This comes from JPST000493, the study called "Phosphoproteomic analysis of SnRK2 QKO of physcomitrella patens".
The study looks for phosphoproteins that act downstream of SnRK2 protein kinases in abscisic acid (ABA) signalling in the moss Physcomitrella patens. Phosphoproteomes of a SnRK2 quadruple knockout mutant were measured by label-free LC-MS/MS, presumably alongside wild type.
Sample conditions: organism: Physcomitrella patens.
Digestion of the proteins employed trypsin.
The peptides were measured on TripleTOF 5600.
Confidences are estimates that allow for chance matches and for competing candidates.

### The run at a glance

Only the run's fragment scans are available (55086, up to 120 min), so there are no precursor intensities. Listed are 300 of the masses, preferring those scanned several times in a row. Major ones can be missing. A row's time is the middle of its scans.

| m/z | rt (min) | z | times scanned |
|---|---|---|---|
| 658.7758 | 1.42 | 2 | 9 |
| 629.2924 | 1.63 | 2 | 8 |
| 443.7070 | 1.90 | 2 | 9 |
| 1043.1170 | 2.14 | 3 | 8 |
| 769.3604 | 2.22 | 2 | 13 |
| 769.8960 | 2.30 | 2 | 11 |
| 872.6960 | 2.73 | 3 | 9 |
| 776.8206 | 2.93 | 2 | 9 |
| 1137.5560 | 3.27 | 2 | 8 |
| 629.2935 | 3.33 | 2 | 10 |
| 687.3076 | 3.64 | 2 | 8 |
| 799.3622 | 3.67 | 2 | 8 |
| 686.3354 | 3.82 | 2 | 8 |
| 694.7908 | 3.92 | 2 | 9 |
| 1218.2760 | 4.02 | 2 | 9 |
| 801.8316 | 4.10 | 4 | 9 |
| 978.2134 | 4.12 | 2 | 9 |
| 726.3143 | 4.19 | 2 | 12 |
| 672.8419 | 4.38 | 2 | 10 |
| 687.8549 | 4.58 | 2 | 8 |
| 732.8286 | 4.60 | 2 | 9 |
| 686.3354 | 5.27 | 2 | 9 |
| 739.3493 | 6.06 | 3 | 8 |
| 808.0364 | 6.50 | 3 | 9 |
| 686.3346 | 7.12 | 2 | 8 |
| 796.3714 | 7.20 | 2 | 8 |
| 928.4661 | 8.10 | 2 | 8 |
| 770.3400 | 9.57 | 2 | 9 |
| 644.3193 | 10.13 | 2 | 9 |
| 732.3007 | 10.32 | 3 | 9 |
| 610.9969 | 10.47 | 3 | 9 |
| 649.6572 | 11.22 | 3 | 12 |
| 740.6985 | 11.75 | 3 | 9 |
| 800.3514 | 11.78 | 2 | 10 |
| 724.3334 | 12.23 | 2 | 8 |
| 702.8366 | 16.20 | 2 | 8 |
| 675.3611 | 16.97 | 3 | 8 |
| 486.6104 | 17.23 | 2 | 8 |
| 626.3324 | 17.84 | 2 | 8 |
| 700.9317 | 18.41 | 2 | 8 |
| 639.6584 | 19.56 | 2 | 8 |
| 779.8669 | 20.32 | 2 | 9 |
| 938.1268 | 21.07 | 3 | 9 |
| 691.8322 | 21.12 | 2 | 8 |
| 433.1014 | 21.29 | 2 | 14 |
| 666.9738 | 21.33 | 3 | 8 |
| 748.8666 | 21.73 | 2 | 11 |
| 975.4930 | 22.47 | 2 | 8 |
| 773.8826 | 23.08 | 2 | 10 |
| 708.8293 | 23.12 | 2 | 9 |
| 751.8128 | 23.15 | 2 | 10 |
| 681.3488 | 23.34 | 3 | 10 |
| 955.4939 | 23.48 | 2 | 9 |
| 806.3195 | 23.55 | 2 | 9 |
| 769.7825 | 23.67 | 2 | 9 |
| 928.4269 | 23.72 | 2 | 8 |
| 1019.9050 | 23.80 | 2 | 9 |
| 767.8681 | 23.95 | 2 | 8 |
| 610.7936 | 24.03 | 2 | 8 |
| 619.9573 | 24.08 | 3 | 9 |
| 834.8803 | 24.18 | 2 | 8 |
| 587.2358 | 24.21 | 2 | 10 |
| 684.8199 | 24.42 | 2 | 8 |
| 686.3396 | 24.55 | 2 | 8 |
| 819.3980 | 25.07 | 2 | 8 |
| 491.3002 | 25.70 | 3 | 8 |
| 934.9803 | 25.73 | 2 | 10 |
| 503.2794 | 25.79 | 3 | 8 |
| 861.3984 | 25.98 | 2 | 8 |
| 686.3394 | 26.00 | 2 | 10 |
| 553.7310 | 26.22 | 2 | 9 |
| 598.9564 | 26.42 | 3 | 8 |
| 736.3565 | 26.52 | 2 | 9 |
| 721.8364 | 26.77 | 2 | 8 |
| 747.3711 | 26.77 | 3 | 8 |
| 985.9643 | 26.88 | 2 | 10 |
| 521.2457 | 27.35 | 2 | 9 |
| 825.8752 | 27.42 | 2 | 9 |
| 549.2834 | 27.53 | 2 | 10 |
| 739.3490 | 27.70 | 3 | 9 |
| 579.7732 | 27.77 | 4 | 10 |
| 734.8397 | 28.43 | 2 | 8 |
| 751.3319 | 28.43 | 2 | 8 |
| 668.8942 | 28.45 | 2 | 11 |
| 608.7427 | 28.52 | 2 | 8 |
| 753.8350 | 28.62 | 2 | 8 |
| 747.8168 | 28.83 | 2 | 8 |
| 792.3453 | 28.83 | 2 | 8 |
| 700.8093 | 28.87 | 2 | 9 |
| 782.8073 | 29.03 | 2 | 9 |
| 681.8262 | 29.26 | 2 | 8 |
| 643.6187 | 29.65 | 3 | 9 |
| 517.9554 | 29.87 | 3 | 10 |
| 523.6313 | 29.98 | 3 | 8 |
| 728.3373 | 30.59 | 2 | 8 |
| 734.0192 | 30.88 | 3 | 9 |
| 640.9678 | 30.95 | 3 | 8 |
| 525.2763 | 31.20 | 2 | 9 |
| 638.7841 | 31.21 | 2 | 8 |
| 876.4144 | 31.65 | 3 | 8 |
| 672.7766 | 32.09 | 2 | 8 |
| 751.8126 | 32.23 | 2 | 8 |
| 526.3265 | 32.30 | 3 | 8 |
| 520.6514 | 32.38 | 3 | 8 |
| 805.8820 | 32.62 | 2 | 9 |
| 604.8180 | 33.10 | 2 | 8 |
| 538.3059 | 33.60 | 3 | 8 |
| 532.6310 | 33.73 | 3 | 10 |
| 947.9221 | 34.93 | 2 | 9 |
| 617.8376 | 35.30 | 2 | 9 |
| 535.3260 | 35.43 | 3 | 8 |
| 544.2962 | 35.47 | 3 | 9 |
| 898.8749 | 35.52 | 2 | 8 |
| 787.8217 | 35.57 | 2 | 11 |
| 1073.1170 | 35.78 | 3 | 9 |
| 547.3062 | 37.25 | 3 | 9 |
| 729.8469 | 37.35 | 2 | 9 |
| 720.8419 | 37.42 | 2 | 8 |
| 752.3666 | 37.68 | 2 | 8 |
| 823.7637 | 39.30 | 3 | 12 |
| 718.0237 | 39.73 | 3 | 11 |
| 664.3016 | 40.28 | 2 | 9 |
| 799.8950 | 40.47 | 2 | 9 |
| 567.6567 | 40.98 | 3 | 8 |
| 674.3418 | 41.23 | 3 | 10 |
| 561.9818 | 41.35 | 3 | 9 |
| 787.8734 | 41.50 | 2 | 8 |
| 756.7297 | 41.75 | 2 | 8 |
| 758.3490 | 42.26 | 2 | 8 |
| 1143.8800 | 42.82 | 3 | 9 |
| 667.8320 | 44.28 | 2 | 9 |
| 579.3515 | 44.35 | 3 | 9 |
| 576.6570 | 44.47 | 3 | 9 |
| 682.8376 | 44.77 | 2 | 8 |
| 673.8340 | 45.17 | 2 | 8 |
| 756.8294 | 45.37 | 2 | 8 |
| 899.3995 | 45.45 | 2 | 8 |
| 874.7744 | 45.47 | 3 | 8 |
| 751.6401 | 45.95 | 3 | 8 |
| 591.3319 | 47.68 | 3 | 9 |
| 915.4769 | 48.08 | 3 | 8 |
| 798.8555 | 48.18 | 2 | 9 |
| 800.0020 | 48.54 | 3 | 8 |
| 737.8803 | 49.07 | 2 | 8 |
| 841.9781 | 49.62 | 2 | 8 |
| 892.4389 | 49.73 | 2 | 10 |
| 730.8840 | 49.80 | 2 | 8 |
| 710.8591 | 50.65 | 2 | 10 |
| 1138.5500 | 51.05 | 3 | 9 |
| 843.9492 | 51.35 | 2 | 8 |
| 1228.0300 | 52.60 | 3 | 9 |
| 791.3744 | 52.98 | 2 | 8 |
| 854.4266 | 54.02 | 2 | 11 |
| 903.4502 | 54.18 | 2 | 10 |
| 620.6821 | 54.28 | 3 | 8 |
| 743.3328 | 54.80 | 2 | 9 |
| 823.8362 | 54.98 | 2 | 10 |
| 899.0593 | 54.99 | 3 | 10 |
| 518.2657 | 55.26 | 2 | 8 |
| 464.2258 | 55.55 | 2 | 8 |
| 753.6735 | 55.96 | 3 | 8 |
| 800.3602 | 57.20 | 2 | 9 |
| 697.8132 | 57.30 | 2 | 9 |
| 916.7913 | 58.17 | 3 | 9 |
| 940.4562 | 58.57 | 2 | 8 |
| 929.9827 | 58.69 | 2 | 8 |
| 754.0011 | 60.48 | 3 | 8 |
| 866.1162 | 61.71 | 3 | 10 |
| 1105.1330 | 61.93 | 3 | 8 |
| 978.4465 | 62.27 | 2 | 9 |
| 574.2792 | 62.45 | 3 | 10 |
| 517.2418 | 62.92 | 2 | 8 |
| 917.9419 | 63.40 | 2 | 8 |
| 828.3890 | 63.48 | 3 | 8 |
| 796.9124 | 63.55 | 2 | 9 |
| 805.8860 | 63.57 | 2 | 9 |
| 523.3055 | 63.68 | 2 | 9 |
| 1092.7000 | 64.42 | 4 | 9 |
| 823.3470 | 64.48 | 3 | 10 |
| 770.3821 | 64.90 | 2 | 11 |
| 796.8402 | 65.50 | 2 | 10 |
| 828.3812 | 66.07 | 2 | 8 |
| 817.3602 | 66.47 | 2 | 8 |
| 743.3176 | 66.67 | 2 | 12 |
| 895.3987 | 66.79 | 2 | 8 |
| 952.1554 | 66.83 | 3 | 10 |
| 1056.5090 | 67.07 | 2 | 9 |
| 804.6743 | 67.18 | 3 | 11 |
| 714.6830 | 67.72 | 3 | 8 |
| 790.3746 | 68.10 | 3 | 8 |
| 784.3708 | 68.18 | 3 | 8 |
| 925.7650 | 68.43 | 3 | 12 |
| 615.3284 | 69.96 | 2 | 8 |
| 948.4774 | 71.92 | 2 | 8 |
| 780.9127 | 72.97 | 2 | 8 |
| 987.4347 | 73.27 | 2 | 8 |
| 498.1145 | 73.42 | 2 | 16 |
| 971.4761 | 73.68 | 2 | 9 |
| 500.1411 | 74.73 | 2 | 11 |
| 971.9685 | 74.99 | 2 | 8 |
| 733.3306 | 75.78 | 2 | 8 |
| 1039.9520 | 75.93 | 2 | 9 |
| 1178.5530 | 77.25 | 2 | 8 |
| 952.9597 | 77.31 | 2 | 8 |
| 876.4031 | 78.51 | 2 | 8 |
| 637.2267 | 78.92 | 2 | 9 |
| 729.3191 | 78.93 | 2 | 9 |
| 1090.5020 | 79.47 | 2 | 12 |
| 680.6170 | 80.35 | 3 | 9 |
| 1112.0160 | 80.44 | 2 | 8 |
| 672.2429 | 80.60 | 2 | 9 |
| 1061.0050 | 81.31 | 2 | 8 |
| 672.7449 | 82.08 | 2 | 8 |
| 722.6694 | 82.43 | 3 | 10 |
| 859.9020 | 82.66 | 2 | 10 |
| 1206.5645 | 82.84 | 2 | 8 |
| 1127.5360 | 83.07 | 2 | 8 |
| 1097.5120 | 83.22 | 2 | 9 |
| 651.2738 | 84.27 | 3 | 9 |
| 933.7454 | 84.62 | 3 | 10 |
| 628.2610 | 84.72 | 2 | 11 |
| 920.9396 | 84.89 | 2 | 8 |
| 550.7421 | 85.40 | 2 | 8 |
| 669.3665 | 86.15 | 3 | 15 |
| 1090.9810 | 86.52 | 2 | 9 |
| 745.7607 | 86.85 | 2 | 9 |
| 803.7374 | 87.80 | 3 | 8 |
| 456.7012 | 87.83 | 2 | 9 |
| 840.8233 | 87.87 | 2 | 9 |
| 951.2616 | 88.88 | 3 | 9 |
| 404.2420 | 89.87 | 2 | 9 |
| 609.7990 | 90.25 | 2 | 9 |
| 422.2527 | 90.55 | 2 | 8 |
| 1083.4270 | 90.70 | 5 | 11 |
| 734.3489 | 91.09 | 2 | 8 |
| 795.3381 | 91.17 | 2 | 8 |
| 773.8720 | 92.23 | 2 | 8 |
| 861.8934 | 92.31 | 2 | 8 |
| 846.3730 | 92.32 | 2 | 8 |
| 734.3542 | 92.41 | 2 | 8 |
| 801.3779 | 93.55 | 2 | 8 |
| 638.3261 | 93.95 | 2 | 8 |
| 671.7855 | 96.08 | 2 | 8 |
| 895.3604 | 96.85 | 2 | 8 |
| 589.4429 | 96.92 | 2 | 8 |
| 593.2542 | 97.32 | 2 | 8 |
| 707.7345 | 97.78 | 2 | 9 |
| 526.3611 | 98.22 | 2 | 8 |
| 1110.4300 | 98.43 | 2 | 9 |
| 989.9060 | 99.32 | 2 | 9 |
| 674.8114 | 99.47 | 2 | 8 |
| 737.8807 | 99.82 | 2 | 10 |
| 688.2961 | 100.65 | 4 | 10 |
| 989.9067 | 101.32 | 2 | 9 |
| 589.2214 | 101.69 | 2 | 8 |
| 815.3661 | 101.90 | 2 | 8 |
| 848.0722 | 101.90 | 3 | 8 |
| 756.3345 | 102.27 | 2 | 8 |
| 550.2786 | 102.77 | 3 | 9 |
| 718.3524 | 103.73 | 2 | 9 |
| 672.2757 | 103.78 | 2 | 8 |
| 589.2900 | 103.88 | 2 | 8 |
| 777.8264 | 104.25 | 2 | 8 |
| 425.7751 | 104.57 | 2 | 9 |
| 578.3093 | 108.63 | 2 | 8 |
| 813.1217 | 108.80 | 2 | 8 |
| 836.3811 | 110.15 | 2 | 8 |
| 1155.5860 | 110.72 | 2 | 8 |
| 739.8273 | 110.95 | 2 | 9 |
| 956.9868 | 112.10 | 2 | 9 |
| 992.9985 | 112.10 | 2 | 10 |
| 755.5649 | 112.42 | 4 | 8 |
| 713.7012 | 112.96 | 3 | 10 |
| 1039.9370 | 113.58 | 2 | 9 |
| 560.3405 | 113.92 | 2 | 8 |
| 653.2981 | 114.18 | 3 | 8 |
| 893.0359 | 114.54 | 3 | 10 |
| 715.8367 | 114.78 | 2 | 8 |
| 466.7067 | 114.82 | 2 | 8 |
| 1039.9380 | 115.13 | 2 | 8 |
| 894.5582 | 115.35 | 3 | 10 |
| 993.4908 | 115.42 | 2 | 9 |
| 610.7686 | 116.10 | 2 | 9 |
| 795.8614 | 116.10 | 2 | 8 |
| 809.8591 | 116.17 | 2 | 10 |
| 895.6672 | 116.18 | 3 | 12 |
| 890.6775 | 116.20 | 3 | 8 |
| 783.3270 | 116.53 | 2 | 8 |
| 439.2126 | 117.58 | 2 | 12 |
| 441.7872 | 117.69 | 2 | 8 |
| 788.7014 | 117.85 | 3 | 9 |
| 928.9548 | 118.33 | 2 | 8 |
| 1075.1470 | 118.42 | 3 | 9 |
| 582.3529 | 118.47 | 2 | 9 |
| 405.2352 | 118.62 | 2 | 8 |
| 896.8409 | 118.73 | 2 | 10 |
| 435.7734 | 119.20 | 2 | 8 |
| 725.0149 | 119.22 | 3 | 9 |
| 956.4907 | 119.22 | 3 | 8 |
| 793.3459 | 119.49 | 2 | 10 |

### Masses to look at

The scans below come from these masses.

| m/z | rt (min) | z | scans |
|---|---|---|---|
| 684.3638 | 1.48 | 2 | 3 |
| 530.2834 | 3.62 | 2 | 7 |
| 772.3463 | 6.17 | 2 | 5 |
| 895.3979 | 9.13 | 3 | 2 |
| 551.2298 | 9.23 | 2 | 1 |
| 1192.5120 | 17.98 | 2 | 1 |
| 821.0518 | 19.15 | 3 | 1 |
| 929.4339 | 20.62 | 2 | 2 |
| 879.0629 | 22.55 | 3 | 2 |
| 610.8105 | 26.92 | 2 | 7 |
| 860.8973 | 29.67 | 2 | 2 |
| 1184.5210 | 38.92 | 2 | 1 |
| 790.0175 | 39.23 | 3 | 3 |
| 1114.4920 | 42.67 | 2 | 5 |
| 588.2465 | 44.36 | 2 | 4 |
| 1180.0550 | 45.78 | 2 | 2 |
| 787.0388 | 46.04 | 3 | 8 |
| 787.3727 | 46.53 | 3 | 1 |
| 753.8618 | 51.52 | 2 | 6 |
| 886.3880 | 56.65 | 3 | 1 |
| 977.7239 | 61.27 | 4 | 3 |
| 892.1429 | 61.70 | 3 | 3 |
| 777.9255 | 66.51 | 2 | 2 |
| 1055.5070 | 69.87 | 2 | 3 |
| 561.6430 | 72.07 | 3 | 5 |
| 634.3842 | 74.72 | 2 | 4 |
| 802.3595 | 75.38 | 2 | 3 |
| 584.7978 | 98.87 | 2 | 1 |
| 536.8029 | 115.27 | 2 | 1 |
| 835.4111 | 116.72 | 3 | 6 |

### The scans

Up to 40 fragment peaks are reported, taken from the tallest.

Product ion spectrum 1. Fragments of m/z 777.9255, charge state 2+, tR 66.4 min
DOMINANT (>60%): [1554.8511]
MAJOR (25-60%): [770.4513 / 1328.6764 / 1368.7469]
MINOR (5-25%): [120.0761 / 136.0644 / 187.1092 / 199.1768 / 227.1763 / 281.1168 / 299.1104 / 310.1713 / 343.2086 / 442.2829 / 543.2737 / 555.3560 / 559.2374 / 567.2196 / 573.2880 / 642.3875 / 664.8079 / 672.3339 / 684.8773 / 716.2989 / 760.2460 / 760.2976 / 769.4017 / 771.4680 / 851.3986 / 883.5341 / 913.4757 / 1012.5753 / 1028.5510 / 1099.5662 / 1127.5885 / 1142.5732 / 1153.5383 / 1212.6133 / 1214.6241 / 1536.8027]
Interpreted peaks: y2 (187.1092), a2 (199.1768), b2 (227.1763), y3 (343.2086), y4 (442.2829), b5 (543.2737), y5 (555.3560), y6 (642.3875), b12^2+ (684.8773), precursor-NH3^2+ (769.4017), y7 (770.4513), y8 (883.5341), b8 (913.4757), y9 (1012.5753), y10 (1127.5885), y11 (1214.6241), y12 (1328.6764), b12 (1368.7469), precursor (1554.8511)
Best hit: IINSDEIQSIVRPA - 99%

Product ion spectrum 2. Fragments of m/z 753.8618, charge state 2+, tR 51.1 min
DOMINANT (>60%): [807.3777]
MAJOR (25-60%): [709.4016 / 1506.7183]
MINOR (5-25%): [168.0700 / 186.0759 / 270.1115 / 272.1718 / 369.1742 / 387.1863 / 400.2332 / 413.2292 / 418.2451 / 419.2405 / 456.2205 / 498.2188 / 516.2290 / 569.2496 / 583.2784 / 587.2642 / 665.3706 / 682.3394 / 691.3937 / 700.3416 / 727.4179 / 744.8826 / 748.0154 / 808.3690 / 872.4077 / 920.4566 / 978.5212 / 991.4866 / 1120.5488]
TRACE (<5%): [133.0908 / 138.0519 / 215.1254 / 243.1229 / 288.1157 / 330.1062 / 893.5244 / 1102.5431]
Interpreted peaks: b3-H2O (270.1115), y2 (272.1718), b3 (288.1157), b4-H2O (369.1742), b4 (387.1863), b5-H2O (498.2188), b5 (516.2290), b6-H2O (569.2496), b6 (587.2642), b7-H2O (682.3394), b7 (700.3416), y7-H3PO4 (709.4016), y7 (807.3777), y9-H3PO4 (893.5244), y8 (920.4566), y9 (991.4866), y10-H2O (1102.5431), y10 (1120.5488), precursor (1506.7183)
Best hit: EASVEAIPGLTS(ph)PR - 85%; or EASVEAIPGLT(ph)SPR - 5%
The peaks do not settle the modification site.

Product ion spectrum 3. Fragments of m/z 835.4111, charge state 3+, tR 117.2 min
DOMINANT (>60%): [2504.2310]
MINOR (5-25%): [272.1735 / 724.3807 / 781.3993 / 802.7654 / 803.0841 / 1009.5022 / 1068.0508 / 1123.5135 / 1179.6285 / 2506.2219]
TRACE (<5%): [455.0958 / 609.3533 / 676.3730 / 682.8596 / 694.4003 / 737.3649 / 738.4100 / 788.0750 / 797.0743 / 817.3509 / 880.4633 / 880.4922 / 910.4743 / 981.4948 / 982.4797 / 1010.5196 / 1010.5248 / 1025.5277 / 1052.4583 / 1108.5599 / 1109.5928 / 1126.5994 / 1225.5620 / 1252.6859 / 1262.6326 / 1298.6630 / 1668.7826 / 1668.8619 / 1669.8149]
Interpreted peaks: y2 (272.1735), b6 (609.3533), b7 (724.3807), b8 (781.3993), precursor-H3PO4^3+ (802.7654), b9 (880.4633), b10 (1009.5022), y10-H3PO4 (1025.5277), y9 (1052.4583), b22-H3PO4^2+ (1068.0508), b11 (1108.5599), y10 (1123.5135), y11-H3PO4 (1126.5994), b12 (1179.6285), b13-H2O (1262.6326), y13-H3PO4 (1298.6630), precursor (2504.2310)
Best hit: RLAGPNDGVEVATTASEPAKTS(ph)PR - 80%; or RLAGPNDGVEVATTAS(ph)EPAKTSPR - 5%
The peaks do not settle the modification site.

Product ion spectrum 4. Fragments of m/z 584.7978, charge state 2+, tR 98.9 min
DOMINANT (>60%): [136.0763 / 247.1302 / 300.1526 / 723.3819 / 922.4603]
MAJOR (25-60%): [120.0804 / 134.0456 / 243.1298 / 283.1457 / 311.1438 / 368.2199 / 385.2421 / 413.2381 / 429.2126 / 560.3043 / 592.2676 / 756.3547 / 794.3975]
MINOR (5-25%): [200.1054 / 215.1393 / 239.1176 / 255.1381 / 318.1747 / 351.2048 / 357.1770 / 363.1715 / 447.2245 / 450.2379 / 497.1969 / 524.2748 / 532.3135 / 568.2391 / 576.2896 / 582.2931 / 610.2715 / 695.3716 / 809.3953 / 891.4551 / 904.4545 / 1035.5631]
Interpreted peaks: imm F (120.0804), y1 (134.0456), imm Y (136.0763), a2 (215.1393), b2 (243.1298), y2 (247.1302), b3 (300.1526), y3-H2O (357.1770), a4 (385.2421), b4 (413.2381), int. EGIF (447.2245), a5 (532.3135), b5 (560.3043), precursor-NH3^2+ (576.2896), y5-NH3 (592.2676), a6 (695.3716), b6 (723.3819), y6 (756.3547), b7 (794.3975), b8-H2O (904.4545), b8 (922.4603), b9 (1035.5631)
Best hit: IEGIFYAQLD - 98%

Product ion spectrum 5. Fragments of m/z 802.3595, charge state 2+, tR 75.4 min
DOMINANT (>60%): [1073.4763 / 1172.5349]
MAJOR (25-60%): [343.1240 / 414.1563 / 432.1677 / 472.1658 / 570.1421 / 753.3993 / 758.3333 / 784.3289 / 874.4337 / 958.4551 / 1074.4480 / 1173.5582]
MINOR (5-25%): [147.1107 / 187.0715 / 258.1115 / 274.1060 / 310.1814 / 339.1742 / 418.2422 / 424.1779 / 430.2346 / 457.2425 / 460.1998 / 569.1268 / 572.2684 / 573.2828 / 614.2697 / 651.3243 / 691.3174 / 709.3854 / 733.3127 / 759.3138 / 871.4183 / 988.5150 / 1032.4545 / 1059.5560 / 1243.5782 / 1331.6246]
Interpreted peaks: y1 (147.1107), b2 (187.0715), b3 (274.1060), y2 (310.1814), b4-H2O (343.1240), b5-H2O (414.1563), b5 (432.1677), y3 (457.2425), y4 (572.2684), b8 (733.3127), y6 (758.3333), y7 (871.4183), y8 (958.4551), b11 (1032.4545), y9 (1073.4763), y10 (1172.5349), y11 (1243.5782)
Best hit: DASSAVDSLGEDFYK - 99%

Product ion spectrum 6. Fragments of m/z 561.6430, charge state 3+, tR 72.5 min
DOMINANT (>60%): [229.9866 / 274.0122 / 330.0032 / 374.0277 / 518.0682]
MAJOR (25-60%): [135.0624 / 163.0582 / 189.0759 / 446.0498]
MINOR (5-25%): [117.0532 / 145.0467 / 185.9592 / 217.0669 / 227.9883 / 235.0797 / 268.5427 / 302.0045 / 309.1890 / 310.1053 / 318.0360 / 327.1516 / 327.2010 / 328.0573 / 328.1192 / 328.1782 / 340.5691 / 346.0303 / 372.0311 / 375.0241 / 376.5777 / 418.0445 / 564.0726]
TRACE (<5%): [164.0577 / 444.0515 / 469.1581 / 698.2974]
Interpreted peaks: none
Best hit: not identified

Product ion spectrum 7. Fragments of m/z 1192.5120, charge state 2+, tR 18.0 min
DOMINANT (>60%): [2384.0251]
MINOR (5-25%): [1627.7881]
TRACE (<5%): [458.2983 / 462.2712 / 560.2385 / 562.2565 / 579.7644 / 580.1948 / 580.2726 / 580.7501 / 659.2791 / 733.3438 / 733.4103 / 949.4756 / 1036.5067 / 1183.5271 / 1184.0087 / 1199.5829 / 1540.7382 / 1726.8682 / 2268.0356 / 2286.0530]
Interpreted peaks: y4 (458.2983), b7-H3PO4 (659.2791), y7 (733.4103), y9 (949.4756), y10 (1036.5067), precursor-H2O^2+ (1183.5271), precursor-NH3^2+ (1184.0087), y11 (1199.5829), y14 (1540.7382), y15 (1627.7881), y16 (1726.8682), precursor (2384.0251)
Best hit: S(ph)QSM(ox)GAVSNQVYSSESSTPTLK - 50%; or SQS(ph)M(ox)GAVSNQVYSSESSTPTLK - 35%
The peaks do not settle the modification site.

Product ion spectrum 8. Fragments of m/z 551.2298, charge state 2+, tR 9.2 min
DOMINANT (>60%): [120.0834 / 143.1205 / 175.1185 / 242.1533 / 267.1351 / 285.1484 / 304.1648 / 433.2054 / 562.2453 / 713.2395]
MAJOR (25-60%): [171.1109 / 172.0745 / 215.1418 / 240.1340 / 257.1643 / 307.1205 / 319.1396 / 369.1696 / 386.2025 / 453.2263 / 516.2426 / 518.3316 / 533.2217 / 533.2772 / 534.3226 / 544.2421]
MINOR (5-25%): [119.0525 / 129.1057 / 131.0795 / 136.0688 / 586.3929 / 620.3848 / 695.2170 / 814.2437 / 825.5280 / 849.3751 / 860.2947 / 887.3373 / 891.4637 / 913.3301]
Interpreted peaks: imm F (120.0834), a2 (143.1205), b2 (171.1109), y1 (175.1185), b3 (242.1533), y2 (304.1648), y3 (433.2054), y4-H2O (544.2421), y4 (562.2453), y5-H2O (695.2170), y5 (713.2395), y6 (860.2947), y7-H2O (913.3301)
Best hit: GLAFC(triox)EEER - 90%

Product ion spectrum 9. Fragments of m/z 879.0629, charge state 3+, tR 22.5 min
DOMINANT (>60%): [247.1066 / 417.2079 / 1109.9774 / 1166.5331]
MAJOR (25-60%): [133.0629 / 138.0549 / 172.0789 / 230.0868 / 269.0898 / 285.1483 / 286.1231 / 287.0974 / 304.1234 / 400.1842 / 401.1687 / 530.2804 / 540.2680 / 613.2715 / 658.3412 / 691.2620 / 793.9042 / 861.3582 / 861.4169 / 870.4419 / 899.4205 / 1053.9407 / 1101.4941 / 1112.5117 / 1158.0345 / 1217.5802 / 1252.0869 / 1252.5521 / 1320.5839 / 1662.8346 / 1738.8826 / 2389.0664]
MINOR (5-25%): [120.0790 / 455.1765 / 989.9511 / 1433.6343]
Interpreted peaks: none
Best hit: unidentified

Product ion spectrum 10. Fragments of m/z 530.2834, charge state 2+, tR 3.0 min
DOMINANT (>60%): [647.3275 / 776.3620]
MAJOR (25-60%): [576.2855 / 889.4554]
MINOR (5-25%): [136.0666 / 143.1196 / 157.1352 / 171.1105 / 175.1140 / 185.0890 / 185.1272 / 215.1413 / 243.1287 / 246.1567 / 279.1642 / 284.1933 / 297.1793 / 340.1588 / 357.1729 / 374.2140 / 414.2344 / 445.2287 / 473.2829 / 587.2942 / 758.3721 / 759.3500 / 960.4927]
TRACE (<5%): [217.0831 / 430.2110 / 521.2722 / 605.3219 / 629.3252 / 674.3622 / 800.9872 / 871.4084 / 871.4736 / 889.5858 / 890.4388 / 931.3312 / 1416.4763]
Interpreted peaks: a2 (143.1196), b2 (171.1105), int. SP (185.0890), int. AL (185.1272), y2 (246.1567), b3 (284.1933), y4 (374.2140), y9^2+ (445.2287), precursor-H2O^2+ (521.2722), y7 (629.3252), y8-H2O (758.3721), y8-NH3 (759.3500), y8 (776.3620), y9 (889.4554), y10 (960.4927)
Best hit: VALM(ox)SPAGAAR - 98%

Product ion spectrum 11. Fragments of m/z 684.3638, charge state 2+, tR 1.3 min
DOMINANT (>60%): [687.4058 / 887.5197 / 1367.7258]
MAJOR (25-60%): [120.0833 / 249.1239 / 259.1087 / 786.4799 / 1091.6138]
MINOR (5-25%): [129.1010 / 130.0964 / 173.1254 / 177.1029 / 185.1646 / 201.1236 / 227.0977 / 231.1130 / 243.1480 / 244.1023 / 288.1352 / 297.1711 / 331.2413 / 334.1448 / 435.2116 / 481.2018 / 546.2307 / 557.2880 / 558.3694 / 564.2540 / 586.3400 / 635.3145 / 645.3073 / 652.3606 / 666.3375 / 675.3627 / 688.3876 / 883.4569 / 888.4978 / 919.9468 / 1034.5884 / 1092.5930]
Interpreted peaks: imm F (120.0833), y1-H2O (129.1010), y2-NH3 (201.1236), a2 (249.1239), b2-H2O (259.1087), b3 (334.1448), b4 (481.2018), y5 (558.3694), b5-H2O (564.2540), precursor-H2O^2+ (675.3627), y6 (687.4058), y7 (786.4799), y8 (887.5197), y9 (1034.5884), y10 (1091.6138), precursor (1367.7258)
Best hit: EFGFTVENLLAK - 99%

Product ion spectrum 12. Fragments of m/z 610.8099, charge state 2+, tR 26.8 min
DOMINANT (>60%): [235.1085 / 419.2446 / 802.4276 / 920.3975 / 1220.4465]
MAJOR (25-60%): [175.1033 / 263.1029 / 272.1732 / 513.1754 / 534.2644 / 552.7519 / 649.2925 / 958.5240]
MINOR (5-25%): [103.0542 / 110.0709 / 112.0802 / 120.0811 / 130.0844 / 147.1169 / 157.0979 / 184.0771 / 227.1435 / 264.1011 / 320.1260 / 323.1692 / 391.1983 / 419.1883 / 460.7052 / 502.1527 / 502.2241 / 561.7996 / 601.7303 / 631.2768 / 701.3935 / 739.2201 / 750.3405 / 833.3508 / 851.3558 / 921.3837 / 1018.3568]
Interpreted peaks: imm F (120.0811), y1-NH3 (130.0844), int. GV (157.0979), y2-NH3 (227.1435), a2 (235.1085), b2 (263.1029), b3 (320.1260), a4 (391.1983), b4 (419.1883), b5-H2O (502.2241), b6-H2O (631.2768), b6 (649.2925), y6 (701.3935), b7 (750.3405), y7 (802.4276), y9 (958.5240)
Best hit: DFGVTETLNPK - 99%

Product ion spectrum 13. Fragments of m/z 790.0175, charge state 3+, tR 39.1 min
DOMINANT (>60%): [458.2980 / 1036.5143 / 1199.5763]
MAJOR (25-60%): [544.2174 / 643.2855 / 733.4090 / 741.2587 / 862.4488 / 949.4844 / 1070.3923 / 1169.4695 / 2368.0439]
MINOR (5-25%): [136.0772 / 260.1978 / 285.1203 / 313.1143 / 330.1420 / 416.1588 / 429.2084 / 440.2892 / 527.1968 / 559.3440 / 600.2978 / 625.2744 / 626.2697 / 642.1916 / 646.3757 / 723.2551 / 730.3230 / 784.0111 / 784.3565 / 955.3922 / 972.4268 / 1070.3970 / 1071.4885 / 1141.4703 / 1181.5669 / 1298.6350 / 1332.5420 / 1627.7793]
Interpreted peaks: imm Y (136.0772), y2 (260.1978), b3-H3PO4 (285.1203), int. SNQ (330.1420), b4-H3PO4 (416.1588), int. VSNQ (429.2084), y4-H2O (440.2892), y4 (458.2980), b6-H3PO4 (544.2174), y5 (559.3440), y11^2+ (600.2978), b6 (642.1916), b7-H3PO4 (643.2855), y6 (646.3757), b7-H2O (723.2551), b8-H3PO4 (730.3230), y7 (733.4090), b7 (741.2587), precursor-H2O^3+ (784.0111), y8 (862.4488), y9 (949.4844), b10-H3PO4 (972.4268), y10 (1036.5143), b10 (1070.3970), b11-H3PO4 (1071.4885), a11 (1141.4703), b11 (1169.4695), y11-H2O (1181.5669), y11 (1199.5763), y12 (1298.6350), b12 (1332.5420), y15 (1627.7793), precursor (2368.0439)
Best hit: S(ph)QSMGAVSNQVYSSESSTPTLK - 75%; or SQS(ph)MGAVSNQVYSSESSTPTLK - 25%
The peaks do not settle the modification site.

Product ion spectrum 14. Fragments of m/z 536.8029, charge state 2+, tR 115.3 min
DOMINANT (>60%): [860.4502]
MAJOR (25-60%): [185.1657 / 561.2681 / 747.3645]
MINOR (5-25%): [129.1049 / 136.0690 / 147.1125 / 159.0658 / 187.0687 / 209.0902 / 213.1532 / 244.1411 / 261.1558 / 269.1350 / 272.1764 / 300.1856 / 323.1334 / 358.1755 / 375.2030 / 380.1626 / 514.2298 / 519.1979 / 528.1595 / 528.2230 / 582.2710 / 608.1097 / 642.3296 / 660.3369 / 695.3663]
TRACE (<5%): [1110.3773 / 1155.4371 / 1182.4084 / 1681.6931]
Interpreted peaks: y1 (147.1125), a2 (185.1657), y2 (261.1558), y3-NH3 (358.1755), y3 (375.2030), y5 (561.2681), y6-H2O (642.3296), y6 (660.3369), y7 (747.3645), y8 (860.4502)
Best hit: LVLSVGENNK - 99%

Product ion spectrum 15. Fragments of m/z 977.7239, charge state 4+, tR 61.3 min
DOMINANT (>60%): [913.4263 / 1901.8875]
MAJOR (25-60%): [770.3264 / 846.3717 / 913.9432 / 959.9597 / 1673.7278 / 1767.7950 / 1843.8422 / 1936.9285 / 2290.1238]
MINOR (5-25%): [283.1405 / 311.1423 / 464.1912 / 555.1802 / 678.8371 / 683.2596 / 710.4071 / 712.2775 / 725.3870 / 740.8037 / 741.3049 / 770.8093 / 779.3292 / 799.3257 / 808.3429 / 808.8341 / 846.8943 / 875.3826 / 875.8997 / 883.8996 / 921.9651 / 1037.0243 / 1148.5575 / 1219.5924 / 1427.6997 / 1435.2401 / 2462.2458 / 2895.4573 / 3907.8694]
Interpreted peaks: a2 (283.1405), b2 (311.1423), y11^2+ (678.8371), b6 (725.3870), y9 (1148.5575), y10 (1219.5924), y12 (1427.6997), y20 (2290.1238), y22 (2462.2458), precursor (3907.8694)
Best hit: FYLSTISDTDTTTTAM(ox)AVFEVVAAHAPNEEYIVER - 60%

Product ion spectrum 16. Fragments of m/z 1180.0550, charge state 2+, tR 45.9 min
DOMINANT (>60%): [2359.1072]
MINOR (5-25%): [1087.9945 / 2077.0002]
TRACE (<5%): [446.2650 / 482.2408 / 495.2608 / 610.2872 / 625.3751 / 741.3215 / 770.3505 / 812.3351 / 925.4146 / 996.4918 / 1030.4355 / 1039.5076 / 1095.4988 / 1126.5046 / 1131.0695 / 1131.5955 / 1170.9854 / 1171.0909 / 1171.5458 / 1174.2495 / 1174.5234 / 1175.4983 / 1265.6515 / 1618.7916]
Interpreted peaks: y4 (495.2608), y5 (610.2872), b6 (625.3751), y6 (741.3215), y9 (996.4918), y20^2+ (1087.9945), precursor-H3PO4^2+ (1131.0695), precursor-NH3^2+ (1171.5458), b13-H3PO4 (1265.6515), b16 (1618.7916), y20-H3PO4 (2077.0002), precursor (2359.1072)
Best hit: LAPPVFGSS(ph)ANLEALAMDFNSK - 45%; or LAPPVFGS(ph)SANLEALAMDFNSK - 45%
The peaks do not settle the modification site.

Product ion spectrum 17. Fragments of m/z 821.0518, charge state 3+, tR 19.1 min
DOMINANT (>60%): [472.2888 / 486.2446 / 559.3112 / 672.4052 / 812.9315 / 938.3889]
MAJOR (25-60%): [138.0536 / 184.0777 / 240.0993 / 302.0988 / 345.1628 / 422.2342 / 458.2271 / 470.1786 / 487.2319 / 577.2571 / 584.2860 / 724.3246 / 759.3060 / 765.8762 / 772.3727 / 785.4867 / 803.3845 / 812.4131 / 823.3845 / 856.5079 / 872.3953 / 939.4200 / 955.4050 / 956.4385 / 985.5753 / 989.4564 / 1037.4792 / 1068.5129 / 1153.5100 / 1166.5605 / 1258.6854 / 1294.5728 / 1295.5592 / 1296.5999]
Interpreted peaks: int. DDA (302.0988), b5 (486.2446), y5 (577.2571), y6 (724.3246), y7 (823.3845), b10 (955.4050), y9 (1037.4792), b11 (1068.5129), y11 (1294.5728), b13 (1296.5999)
Best hit: M(ox)GPAIPDAGELVEQVDVFDDAEK - 90%

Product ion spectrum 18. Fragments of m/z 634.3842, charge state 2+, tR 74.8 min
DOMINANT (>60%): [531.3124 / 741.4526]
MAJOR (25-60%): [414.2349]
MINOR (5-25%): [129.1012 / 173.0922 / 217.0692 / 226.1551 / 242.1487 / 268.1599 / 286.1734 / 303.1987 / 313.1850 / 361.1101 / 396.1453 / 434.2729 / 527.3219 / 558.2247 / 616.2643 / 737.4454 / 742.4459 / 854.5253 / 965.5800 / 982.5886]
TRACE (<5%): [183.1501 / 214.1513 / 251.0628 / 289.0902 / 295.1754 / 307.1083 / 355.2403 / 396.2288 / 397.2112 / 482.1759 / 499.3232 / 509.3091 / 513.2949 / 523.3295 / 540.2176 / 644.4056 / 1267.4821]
Interpreted peaks: b2 (173.0922), int. PK (226.1551), int. IQ (242.1487), b3 (286.1734), int. AIQ (313.1850), b4-H2O (396.2288), b4-NH3 (397.2112), b4 (414.2349), a5 (499.3232), b5-H2O (509.3091), y5-H2O (513.2949), b5 (527.3219), y5 (531.3124), y6 (644.4056), b7 (737.4454), y7 (741.4526), y8 (854.5253), y9-NH3 (965.5800), y9 (982.5886)
Best hit: TAIQIPIPKSSL - 99%

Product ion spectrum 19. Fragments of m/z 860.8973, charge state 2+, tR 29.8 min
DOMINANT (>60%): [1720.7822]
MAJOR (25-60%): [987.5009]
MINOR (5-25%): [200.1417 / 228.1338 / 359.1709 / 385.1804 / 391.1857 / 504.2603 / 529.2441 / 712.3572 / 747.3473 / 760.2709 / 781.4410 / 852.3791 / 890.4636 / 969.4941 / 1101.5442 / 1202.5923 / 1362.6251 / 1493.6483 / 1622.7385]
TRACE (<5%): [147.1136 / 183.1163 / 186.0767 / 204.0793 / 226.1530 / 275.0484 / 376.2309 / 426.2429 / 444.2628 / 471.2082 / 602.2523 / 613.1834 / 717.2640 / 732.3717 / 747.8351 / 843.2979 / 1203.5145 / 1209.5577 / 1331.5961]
Interpreted peaks: y1 (147.1136), a2 (200.1417), b2 (228.1338), b3 (359.1709), y3 (391.1857), y4 (504.2603), b5-H2O (602.2523), b6-NH3 (717.2640), y6 (732.3717), y13^2+ (747.3473), precursor-NH3^2+ (852.3791), y8 (890.4636), y9-H2O (969.4941), y9 (987.5009), y10 (1101.5442), y11 (1202.5923), y12 (1362.6251), y13 (1493.6483), precursor (1720.7822)
Best hit: NLMC(cam)TNPSAEVIDEK - 99%

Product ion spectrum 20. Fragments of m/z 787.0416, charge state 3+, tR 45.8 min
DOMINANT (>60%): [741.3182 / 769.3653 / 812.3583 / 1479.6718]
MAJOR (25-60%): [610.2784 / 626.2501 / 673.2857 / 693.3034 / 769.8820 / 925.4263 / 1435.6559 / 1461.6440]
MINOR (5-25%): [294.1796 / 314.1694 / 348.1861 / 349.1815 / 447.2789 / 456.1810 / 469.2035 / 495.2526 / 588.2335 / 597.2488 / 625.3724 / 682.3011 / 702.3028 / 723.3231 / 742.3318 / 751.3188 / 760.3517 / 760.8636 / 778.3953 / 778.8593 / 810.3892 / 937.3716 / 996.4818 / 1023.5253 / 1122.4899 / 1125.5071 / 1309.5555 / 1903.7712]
Interpreted peaks: int. PPV (294.1796), int. LEA (314.1694), y3 (348.1861), y4 (495.2526), y5 (610.2784), b6 (625.3724), y6 (741.3182), y7 (812.3583), y8 (925.4263), y9 (996.4818), b11-H3PO4 (1023.5253), y10 (1125.5071)
Best hit: LAPPVFGSS(ph)ANLEALAMDFNSK - 50%; or LAPPVFGS(ph)SANLEALAMDFNSK - 40%
The peaks do not settle the modification site.

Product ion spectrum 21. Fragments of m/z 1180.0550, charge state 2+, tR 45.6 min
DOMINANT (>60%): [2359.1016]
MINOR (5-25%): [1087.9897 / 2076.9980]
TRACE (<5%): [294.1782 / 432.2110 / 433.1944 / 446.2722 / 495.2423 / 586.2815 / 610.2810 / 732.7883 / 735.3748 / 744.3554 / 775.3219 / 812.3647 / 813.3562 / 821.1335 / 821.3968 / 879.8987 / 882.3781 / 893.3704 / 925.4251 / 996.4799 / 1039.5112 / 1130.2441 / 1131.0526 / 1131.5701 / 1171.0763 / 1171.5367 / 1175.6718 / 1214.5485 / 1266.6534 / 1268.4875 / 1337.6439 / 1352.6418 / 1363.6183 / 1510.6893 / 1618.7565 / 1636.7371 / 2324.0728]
Interpreted peaks: int. PPV (294.1782), y5 (610.2810), y7 (812.3647), y9 (996.4799), y20^2+ (1087.9897), precursor-H3PO4^2+ (1131.0526), precursor-NH3^2+ (1171.5367), y12 (1352.6418), b13 (1363.6183), b16 (1618.7565), y16-H3PO4 (1636.7371), y20-H3PO4 (2076.9980), precursor (2359.1016)
Best hit: LAPPVFGS(ph)SANLEALAMDFNSK - 65%; or LAPPVFGSS(ph)ANLEALAMDFNSK - 20%
The peaks do not settle the modification site.

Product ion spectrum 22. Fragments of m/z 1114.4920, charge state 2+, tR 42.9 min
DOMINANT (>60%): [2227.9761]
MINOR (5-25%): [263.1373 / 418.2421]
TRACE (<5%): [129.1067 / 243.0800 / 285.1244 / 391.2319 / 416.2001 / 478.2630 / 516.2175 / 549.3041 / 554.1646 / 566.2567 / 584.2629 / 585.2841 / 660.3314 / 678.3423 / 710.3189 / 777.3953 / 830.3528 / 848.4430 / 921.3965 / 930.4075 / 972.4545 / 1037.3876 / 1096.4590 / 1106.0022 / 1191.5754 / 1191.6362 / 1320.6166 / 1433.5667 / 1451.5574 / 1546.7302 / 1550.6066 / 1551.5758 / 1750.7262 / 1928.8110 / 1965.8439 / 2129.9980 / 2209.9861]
Interpreted peaks: none
Best hit: none found

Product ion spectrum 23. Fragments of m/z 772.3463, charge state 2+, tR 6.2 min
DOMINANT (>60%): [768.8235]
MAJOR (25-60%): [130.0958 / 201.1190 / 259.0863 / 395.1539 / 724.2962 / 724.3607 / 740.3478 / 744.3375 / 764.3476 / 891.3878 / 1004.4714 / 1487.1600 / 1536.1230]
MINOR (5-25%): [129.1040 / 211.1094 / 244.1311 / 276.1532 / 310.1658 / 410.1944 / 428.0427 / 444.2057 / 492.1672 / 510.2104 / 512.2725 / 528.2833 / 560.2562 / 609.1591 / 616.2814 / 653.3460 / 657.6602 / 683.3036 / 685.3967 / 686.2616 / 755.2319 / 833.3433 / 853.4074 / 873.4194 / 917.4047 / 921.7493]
Interpreted peaks: none
Best hit: unassigned

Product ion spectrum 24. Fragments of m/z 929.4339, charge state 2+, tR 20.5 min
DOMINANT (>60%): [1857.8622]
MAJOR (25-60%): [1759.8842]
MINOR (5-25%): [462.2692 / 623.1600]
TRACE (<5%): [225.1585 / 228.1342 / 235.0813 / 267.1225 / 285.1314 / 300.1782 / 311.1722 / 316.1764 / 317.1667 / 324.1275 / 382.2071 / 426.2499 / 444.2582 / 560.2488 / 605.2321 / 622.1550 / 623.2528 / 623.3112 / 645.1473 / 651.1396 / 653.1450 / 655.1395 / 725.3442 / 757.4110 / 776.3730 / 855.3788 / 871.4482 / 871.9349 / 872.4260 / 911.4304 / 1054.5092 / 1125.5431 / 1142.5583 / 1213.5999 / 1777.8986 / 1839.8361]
Interpreted peaks: b2 (228.1342), b3-H2O (311.1722), b4-H2O (382.2071), y7-H3PO4 (757.4110), y7 (855.3788), y16^2+ (872.4260), y11-H3PO4 (1142.5583), y12-H3PO4 (1213.5999), precursor (1857.8622)
Best hit: NITAFAANAEQSAT(ph)GRR - 60%; or NITAFAANAEQS(ph)ATGRR - 30%
The peaks do not settle the modification site.

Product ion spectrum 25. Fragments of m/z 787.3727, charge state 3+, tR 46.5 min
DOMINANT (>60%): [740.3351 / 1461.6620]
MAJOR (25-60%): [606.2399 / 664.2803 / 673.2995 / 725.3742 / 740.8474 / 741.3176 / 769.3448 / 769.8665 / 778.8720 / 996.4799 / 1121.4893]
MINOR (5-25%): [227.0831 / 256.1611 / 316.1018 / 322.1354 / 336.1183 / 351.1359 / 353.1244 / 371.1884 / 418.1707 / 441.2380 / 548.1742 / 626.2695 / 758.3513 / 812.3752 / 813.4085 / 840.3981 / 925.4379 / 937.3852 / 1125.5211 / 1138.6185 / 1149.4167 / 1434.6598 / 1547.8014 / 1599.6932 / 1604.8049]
Interpreted peaks: y6 (741.3176), y8 (925.4379), y9 (996.4799), b11 (1121.4893), y10 (1125.5211), b14 (1434.6598)
Best hit: LAPPVFGS(ph)SANLEALAMDFNSK selected as M+1 - 45%; or LAPPVFGSS(ph)ANLEALAMDFNSK selected as M+1 - 45%
The peaks do not settle the modification site.

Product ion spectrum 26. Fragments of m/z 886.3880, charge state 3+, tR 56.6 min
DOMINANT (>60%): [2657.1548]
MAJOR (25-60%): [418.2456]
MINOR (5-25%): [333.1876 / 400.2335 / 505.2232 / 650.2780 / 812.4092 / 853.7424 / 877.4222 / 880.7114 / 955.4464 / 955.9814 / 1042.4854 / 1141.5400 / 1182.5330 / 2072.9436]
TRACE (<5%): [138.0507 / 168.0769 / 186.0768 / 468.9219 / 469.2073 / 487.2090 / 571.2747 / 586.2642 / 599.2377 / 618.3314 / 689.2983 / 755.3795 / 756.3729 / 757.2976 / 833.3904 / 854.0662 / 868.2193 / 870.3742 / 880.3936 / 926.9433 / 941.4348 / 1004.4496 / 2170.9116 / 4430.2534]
Interpreted peaks: y3 (333.1876), b5-H2O (469.2073), b5 (487.2090), y11^2+ (571.2747), y6 (618.3314), b6 (650.2780), b7-H2O (689.2983), y7 (755.3795), y8 (812.4092), precursor-H2O^3+ (880.3936), precursor-NH3^3+ (880.7114), y18-H3PO4^2+ (926.9433), y9 (941.4348), y19-H3PO4^2+ (955.4464), y19^2+ (1004.4496), y10 (1042.4854), y11 (1141.5400), y20-H3PO4 (2072.9436), y20 (2170.9116)
Best hit: TAEGQYGLS(ph)EDDGLVTEGHLGDASR - 90%

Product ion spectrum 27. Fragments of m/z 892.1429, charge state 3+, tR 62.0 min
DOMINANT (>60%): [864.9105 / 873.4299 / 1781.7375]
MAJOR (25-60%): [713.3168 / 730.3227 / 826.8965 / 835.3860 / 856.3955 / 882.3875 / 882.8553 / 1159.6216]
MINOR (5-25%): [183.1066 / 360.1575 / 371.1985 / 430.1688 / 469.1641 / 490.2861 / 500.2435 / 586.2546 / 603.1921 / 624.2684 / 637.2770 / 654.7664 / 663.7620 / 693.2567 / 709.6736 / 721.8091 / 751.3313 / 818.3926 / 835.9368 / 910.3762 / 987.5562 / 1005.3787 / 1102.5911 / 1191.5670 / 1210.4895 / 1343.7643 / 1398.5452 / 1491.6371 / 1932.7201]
Interpreted peaks: y4 (490.2861), y9 (987.5562), y10 (1102.5911), y11 (1159.6216), y13 (1343.7643)
Best hit: FRPEIEGLGSMLALGDVLDVATIEK selected as M+1 - 60%

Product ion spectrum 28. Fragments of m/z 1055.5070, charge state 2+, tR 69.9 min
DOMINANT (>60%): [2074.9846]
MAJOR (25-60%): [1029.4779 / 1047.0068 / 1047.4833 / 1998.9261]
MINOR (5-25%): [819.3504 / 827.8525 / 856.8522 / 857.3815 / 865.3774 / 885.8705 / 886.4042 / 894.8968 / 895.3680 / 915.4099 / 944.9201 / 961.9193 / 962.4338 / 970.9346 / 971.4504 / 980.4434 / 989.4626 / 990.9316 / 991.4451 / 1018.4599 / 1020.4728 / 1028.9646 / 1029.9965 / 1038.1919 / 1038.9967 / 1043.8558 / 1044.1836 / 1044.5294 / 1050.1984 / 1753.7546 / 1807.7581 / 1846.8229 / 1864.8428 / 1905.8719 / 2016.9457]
Interpreted peaks: none
Best hit: unidentified

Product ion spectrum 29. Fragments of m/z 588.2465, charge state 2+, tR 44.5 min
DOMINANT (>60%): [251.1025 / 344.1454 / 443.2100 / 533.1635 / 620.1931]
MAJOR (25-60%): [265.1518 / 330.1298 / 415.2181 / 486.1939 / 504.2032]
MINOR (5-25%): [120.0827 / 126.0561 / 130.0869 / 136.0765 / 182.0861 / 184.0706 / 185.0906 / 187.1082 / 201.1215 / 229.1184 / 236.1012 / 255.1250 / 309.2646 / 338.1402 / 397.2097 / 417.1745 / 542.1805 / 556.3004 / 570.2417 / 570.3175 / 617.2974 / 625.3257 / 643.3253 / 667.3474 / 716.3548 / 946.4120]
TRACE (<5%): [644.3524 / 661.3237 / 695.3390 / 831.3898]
Interpreted peaks: imm Y (136.0765), int. SP (185.0906), a2 (201.1215), b2 (229.1184), y2-H3PO4 (251.1025), int. DDV (330.1298), y3-H3PO4 (338.1402), b3 (344.1454), a4 (415.2181), b4 (443.2100), y4 (533.1635), b5 (556.3004), y5 (620.1931), b6-H2O (625.3257), b6 (643.3253)
Best hit: IDDVISPSS(ph)Y - 90%; or IDDVISPS(ph)SY - 5%
The peaks do not settle the modification site.

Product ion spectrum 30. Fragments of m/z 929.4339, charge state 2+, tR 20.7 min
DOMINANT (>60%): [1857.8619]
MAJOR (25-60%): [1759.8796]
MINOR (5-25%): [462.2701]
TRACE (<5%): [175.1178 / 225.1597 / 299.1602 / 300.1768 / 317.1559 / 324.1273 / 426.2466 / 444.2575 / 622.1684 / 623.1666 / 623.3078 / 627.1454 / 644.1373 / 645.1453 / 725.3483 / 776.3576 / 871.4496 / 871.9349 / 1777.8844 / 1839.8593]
Interpreted peaks: y1 (175.1178), precursor (1857.8619)
Best hit: NITAFAANAEQS(ph)ATGRR - 30%; or NITAFAANAEQSAT(ph)GRR - 20%; or NIT(ph)AFAANAEQSATGRR - 10%
The peaks do not settle the modification site.

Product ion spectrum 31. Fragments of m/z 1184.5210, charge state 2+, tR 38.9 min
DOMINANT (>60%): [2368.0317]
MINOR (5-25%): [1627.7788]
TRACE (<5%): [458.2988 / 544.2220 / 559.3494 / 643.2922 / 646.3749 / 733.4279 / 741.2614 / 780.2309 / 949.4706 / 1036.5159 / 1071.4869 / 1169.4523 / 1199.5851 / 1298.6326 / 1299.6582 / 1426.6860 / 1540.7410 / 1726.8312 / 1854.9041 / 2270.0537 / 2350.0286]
Interpreted peaks: y4 (458.2988), b6-H3PO4 (544.2220), y5 (559.3494), b7-H3PO4 (643.2922), y6 (646.3749), b7 (741.2614), y9 (949.4706), y10 (1036.5159), b11-H3PO4 (1071.4869), b11 (1169.4523), y11 (1199.5851), y12 (1298.6326), y13 (1426.6860), y14 (1540.7410), y15 (1627.7788), y16 (1726.8312), y18 (1854.9041), precursor (2368.0317)
Best hit: S(ph)QSMGAVSNQVYSSESSTPTLK - 65%; or SQS(ph)MGAVSNQVYSSESSTPTLK - 35%
The peaks do not settle the modification site.

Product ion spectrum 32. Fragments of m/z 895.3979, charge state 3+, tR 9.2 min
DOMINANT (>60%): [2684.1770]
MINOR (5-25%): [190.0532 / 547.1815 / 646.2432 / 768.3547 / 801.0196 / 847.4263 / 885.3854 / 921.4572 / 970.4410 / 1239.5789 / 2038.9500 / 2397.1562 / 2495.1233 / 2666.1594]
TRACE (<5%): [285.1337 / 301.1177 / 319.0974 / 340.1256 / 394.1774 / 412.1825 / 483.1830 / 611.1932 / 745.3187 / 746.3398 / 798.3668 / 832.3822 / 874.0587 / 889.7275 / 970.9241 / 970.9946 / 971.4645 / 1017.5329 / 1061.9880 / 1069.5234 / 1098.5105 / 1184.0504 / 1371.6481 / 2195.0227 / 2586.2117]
Interpreted peaks: b1 (190.0532), b2 (319.0974), b5-CH4SO (483.1830), b5 (547.1815), b6 (646.2432), b7 (745.3187), y23^3+ (832.3822), y7 (847.4263), precursor-CH4SO^3+ (874.0587), y15^2+ (885.3854), precursor-NH3^3+ (889.7275), y17-H3PO4^2+ (921.4572), y17^2+ (970.4410), y9 (1017.5329), y13-H3PO4 (1371.6481), y18 (2038.9500), y20 (2195.0227), y23-H3PO4 (2397.1562), y23 (2495.1233), precursor (2684.1770)
Best hit: (ac)-M(ox)EGNGVVAVYHNNGS(ph)GLSENQNKK - 85%

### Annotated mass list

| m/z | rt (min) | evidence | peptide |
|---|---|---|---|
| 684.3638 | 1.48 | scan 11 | EFGFTVENLLAK |
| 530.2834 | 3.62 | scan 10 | VALM(ox)SPAGAAR |
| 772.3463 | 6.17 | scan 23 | unknown |
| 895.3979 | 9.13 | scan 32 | (ac)-M(ox)EGNGVVAVYHNNGS(ph)GLSENQNKK |
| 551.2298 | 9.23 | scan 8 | GLAFC(triox)EEER |
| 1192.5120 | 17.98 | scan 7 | S(ph)QSM(ox)GAVSNQVYSSESSTPTLK (site uncertain) |
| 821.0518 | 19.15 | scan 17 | M(ox)GPAIPDAGELVEQVDVFDDAEK |
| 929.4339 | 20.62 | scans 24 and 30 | NITAFAANAEQSAT(ph)GRR (site uncertain) |
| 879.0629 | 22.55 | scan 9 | unknown |
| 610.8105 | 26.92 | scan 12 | DFGVTETLNPK |
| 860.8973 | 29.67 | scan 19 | NLMC(cam)TNPSAEVIDEK |
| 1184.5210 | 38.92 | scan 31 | S(ph)QSMGAVSNQVYSSESSTPTLK (site uncertain) |
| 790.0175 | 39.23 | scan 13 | S(ph)QSMGAVSNQVYSSESSTPTLK (site uncertain) |
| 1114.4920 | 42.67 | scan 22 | unknown |
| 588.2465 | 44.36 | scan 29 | IDDVISPSS(ph)Y (site uncertain) |
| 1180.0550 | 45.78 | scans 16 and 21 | LAPPVFGS(ph)SANLEALAMDFNSK (site uncertain) |
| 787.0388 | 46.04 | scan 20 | LAPPVFGSS(ph)ANLEALAMDFNSK (site uncertain) |
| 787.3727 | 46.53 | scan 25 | LAPPVFGS(ph)SANLEALAMDFNSK selected as M+1 (site uncertain) |
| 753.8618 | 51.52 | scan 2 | EASVEAIPGLTS(ph)PR (site uncertain) |
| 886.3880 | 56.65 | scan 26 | TAEGQYGLS(ph)EDDGLVTEGHLGDASR |
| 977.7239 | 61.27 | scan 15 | FYLSTISDTDTTTTAM(ox)AVFEVVAAHAPNEEYIVER (uncertain) |
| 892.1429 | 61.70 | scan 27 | FRPEIEGLGSMLALGDVLDVATIEK selected as M+1 (uncertain) |
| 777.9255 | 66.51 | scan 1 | IINSDEIQSIVRPA |
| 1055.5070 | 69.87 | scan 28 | unknown |
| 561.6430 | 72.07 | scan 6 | unknown |
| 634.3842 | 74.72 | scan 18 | TAIQIPIPKSSL |
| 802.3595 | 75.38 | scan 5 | DASSAVDSLGEDFYK |
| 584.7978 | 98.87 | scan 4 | IEGIFYAQLD |
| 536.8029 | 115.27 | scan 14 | LVLSVGENNK |
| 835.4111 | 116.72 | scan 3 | RLAGPNDGVEVATTASEPAKTS(ph)PR (site uncertain) |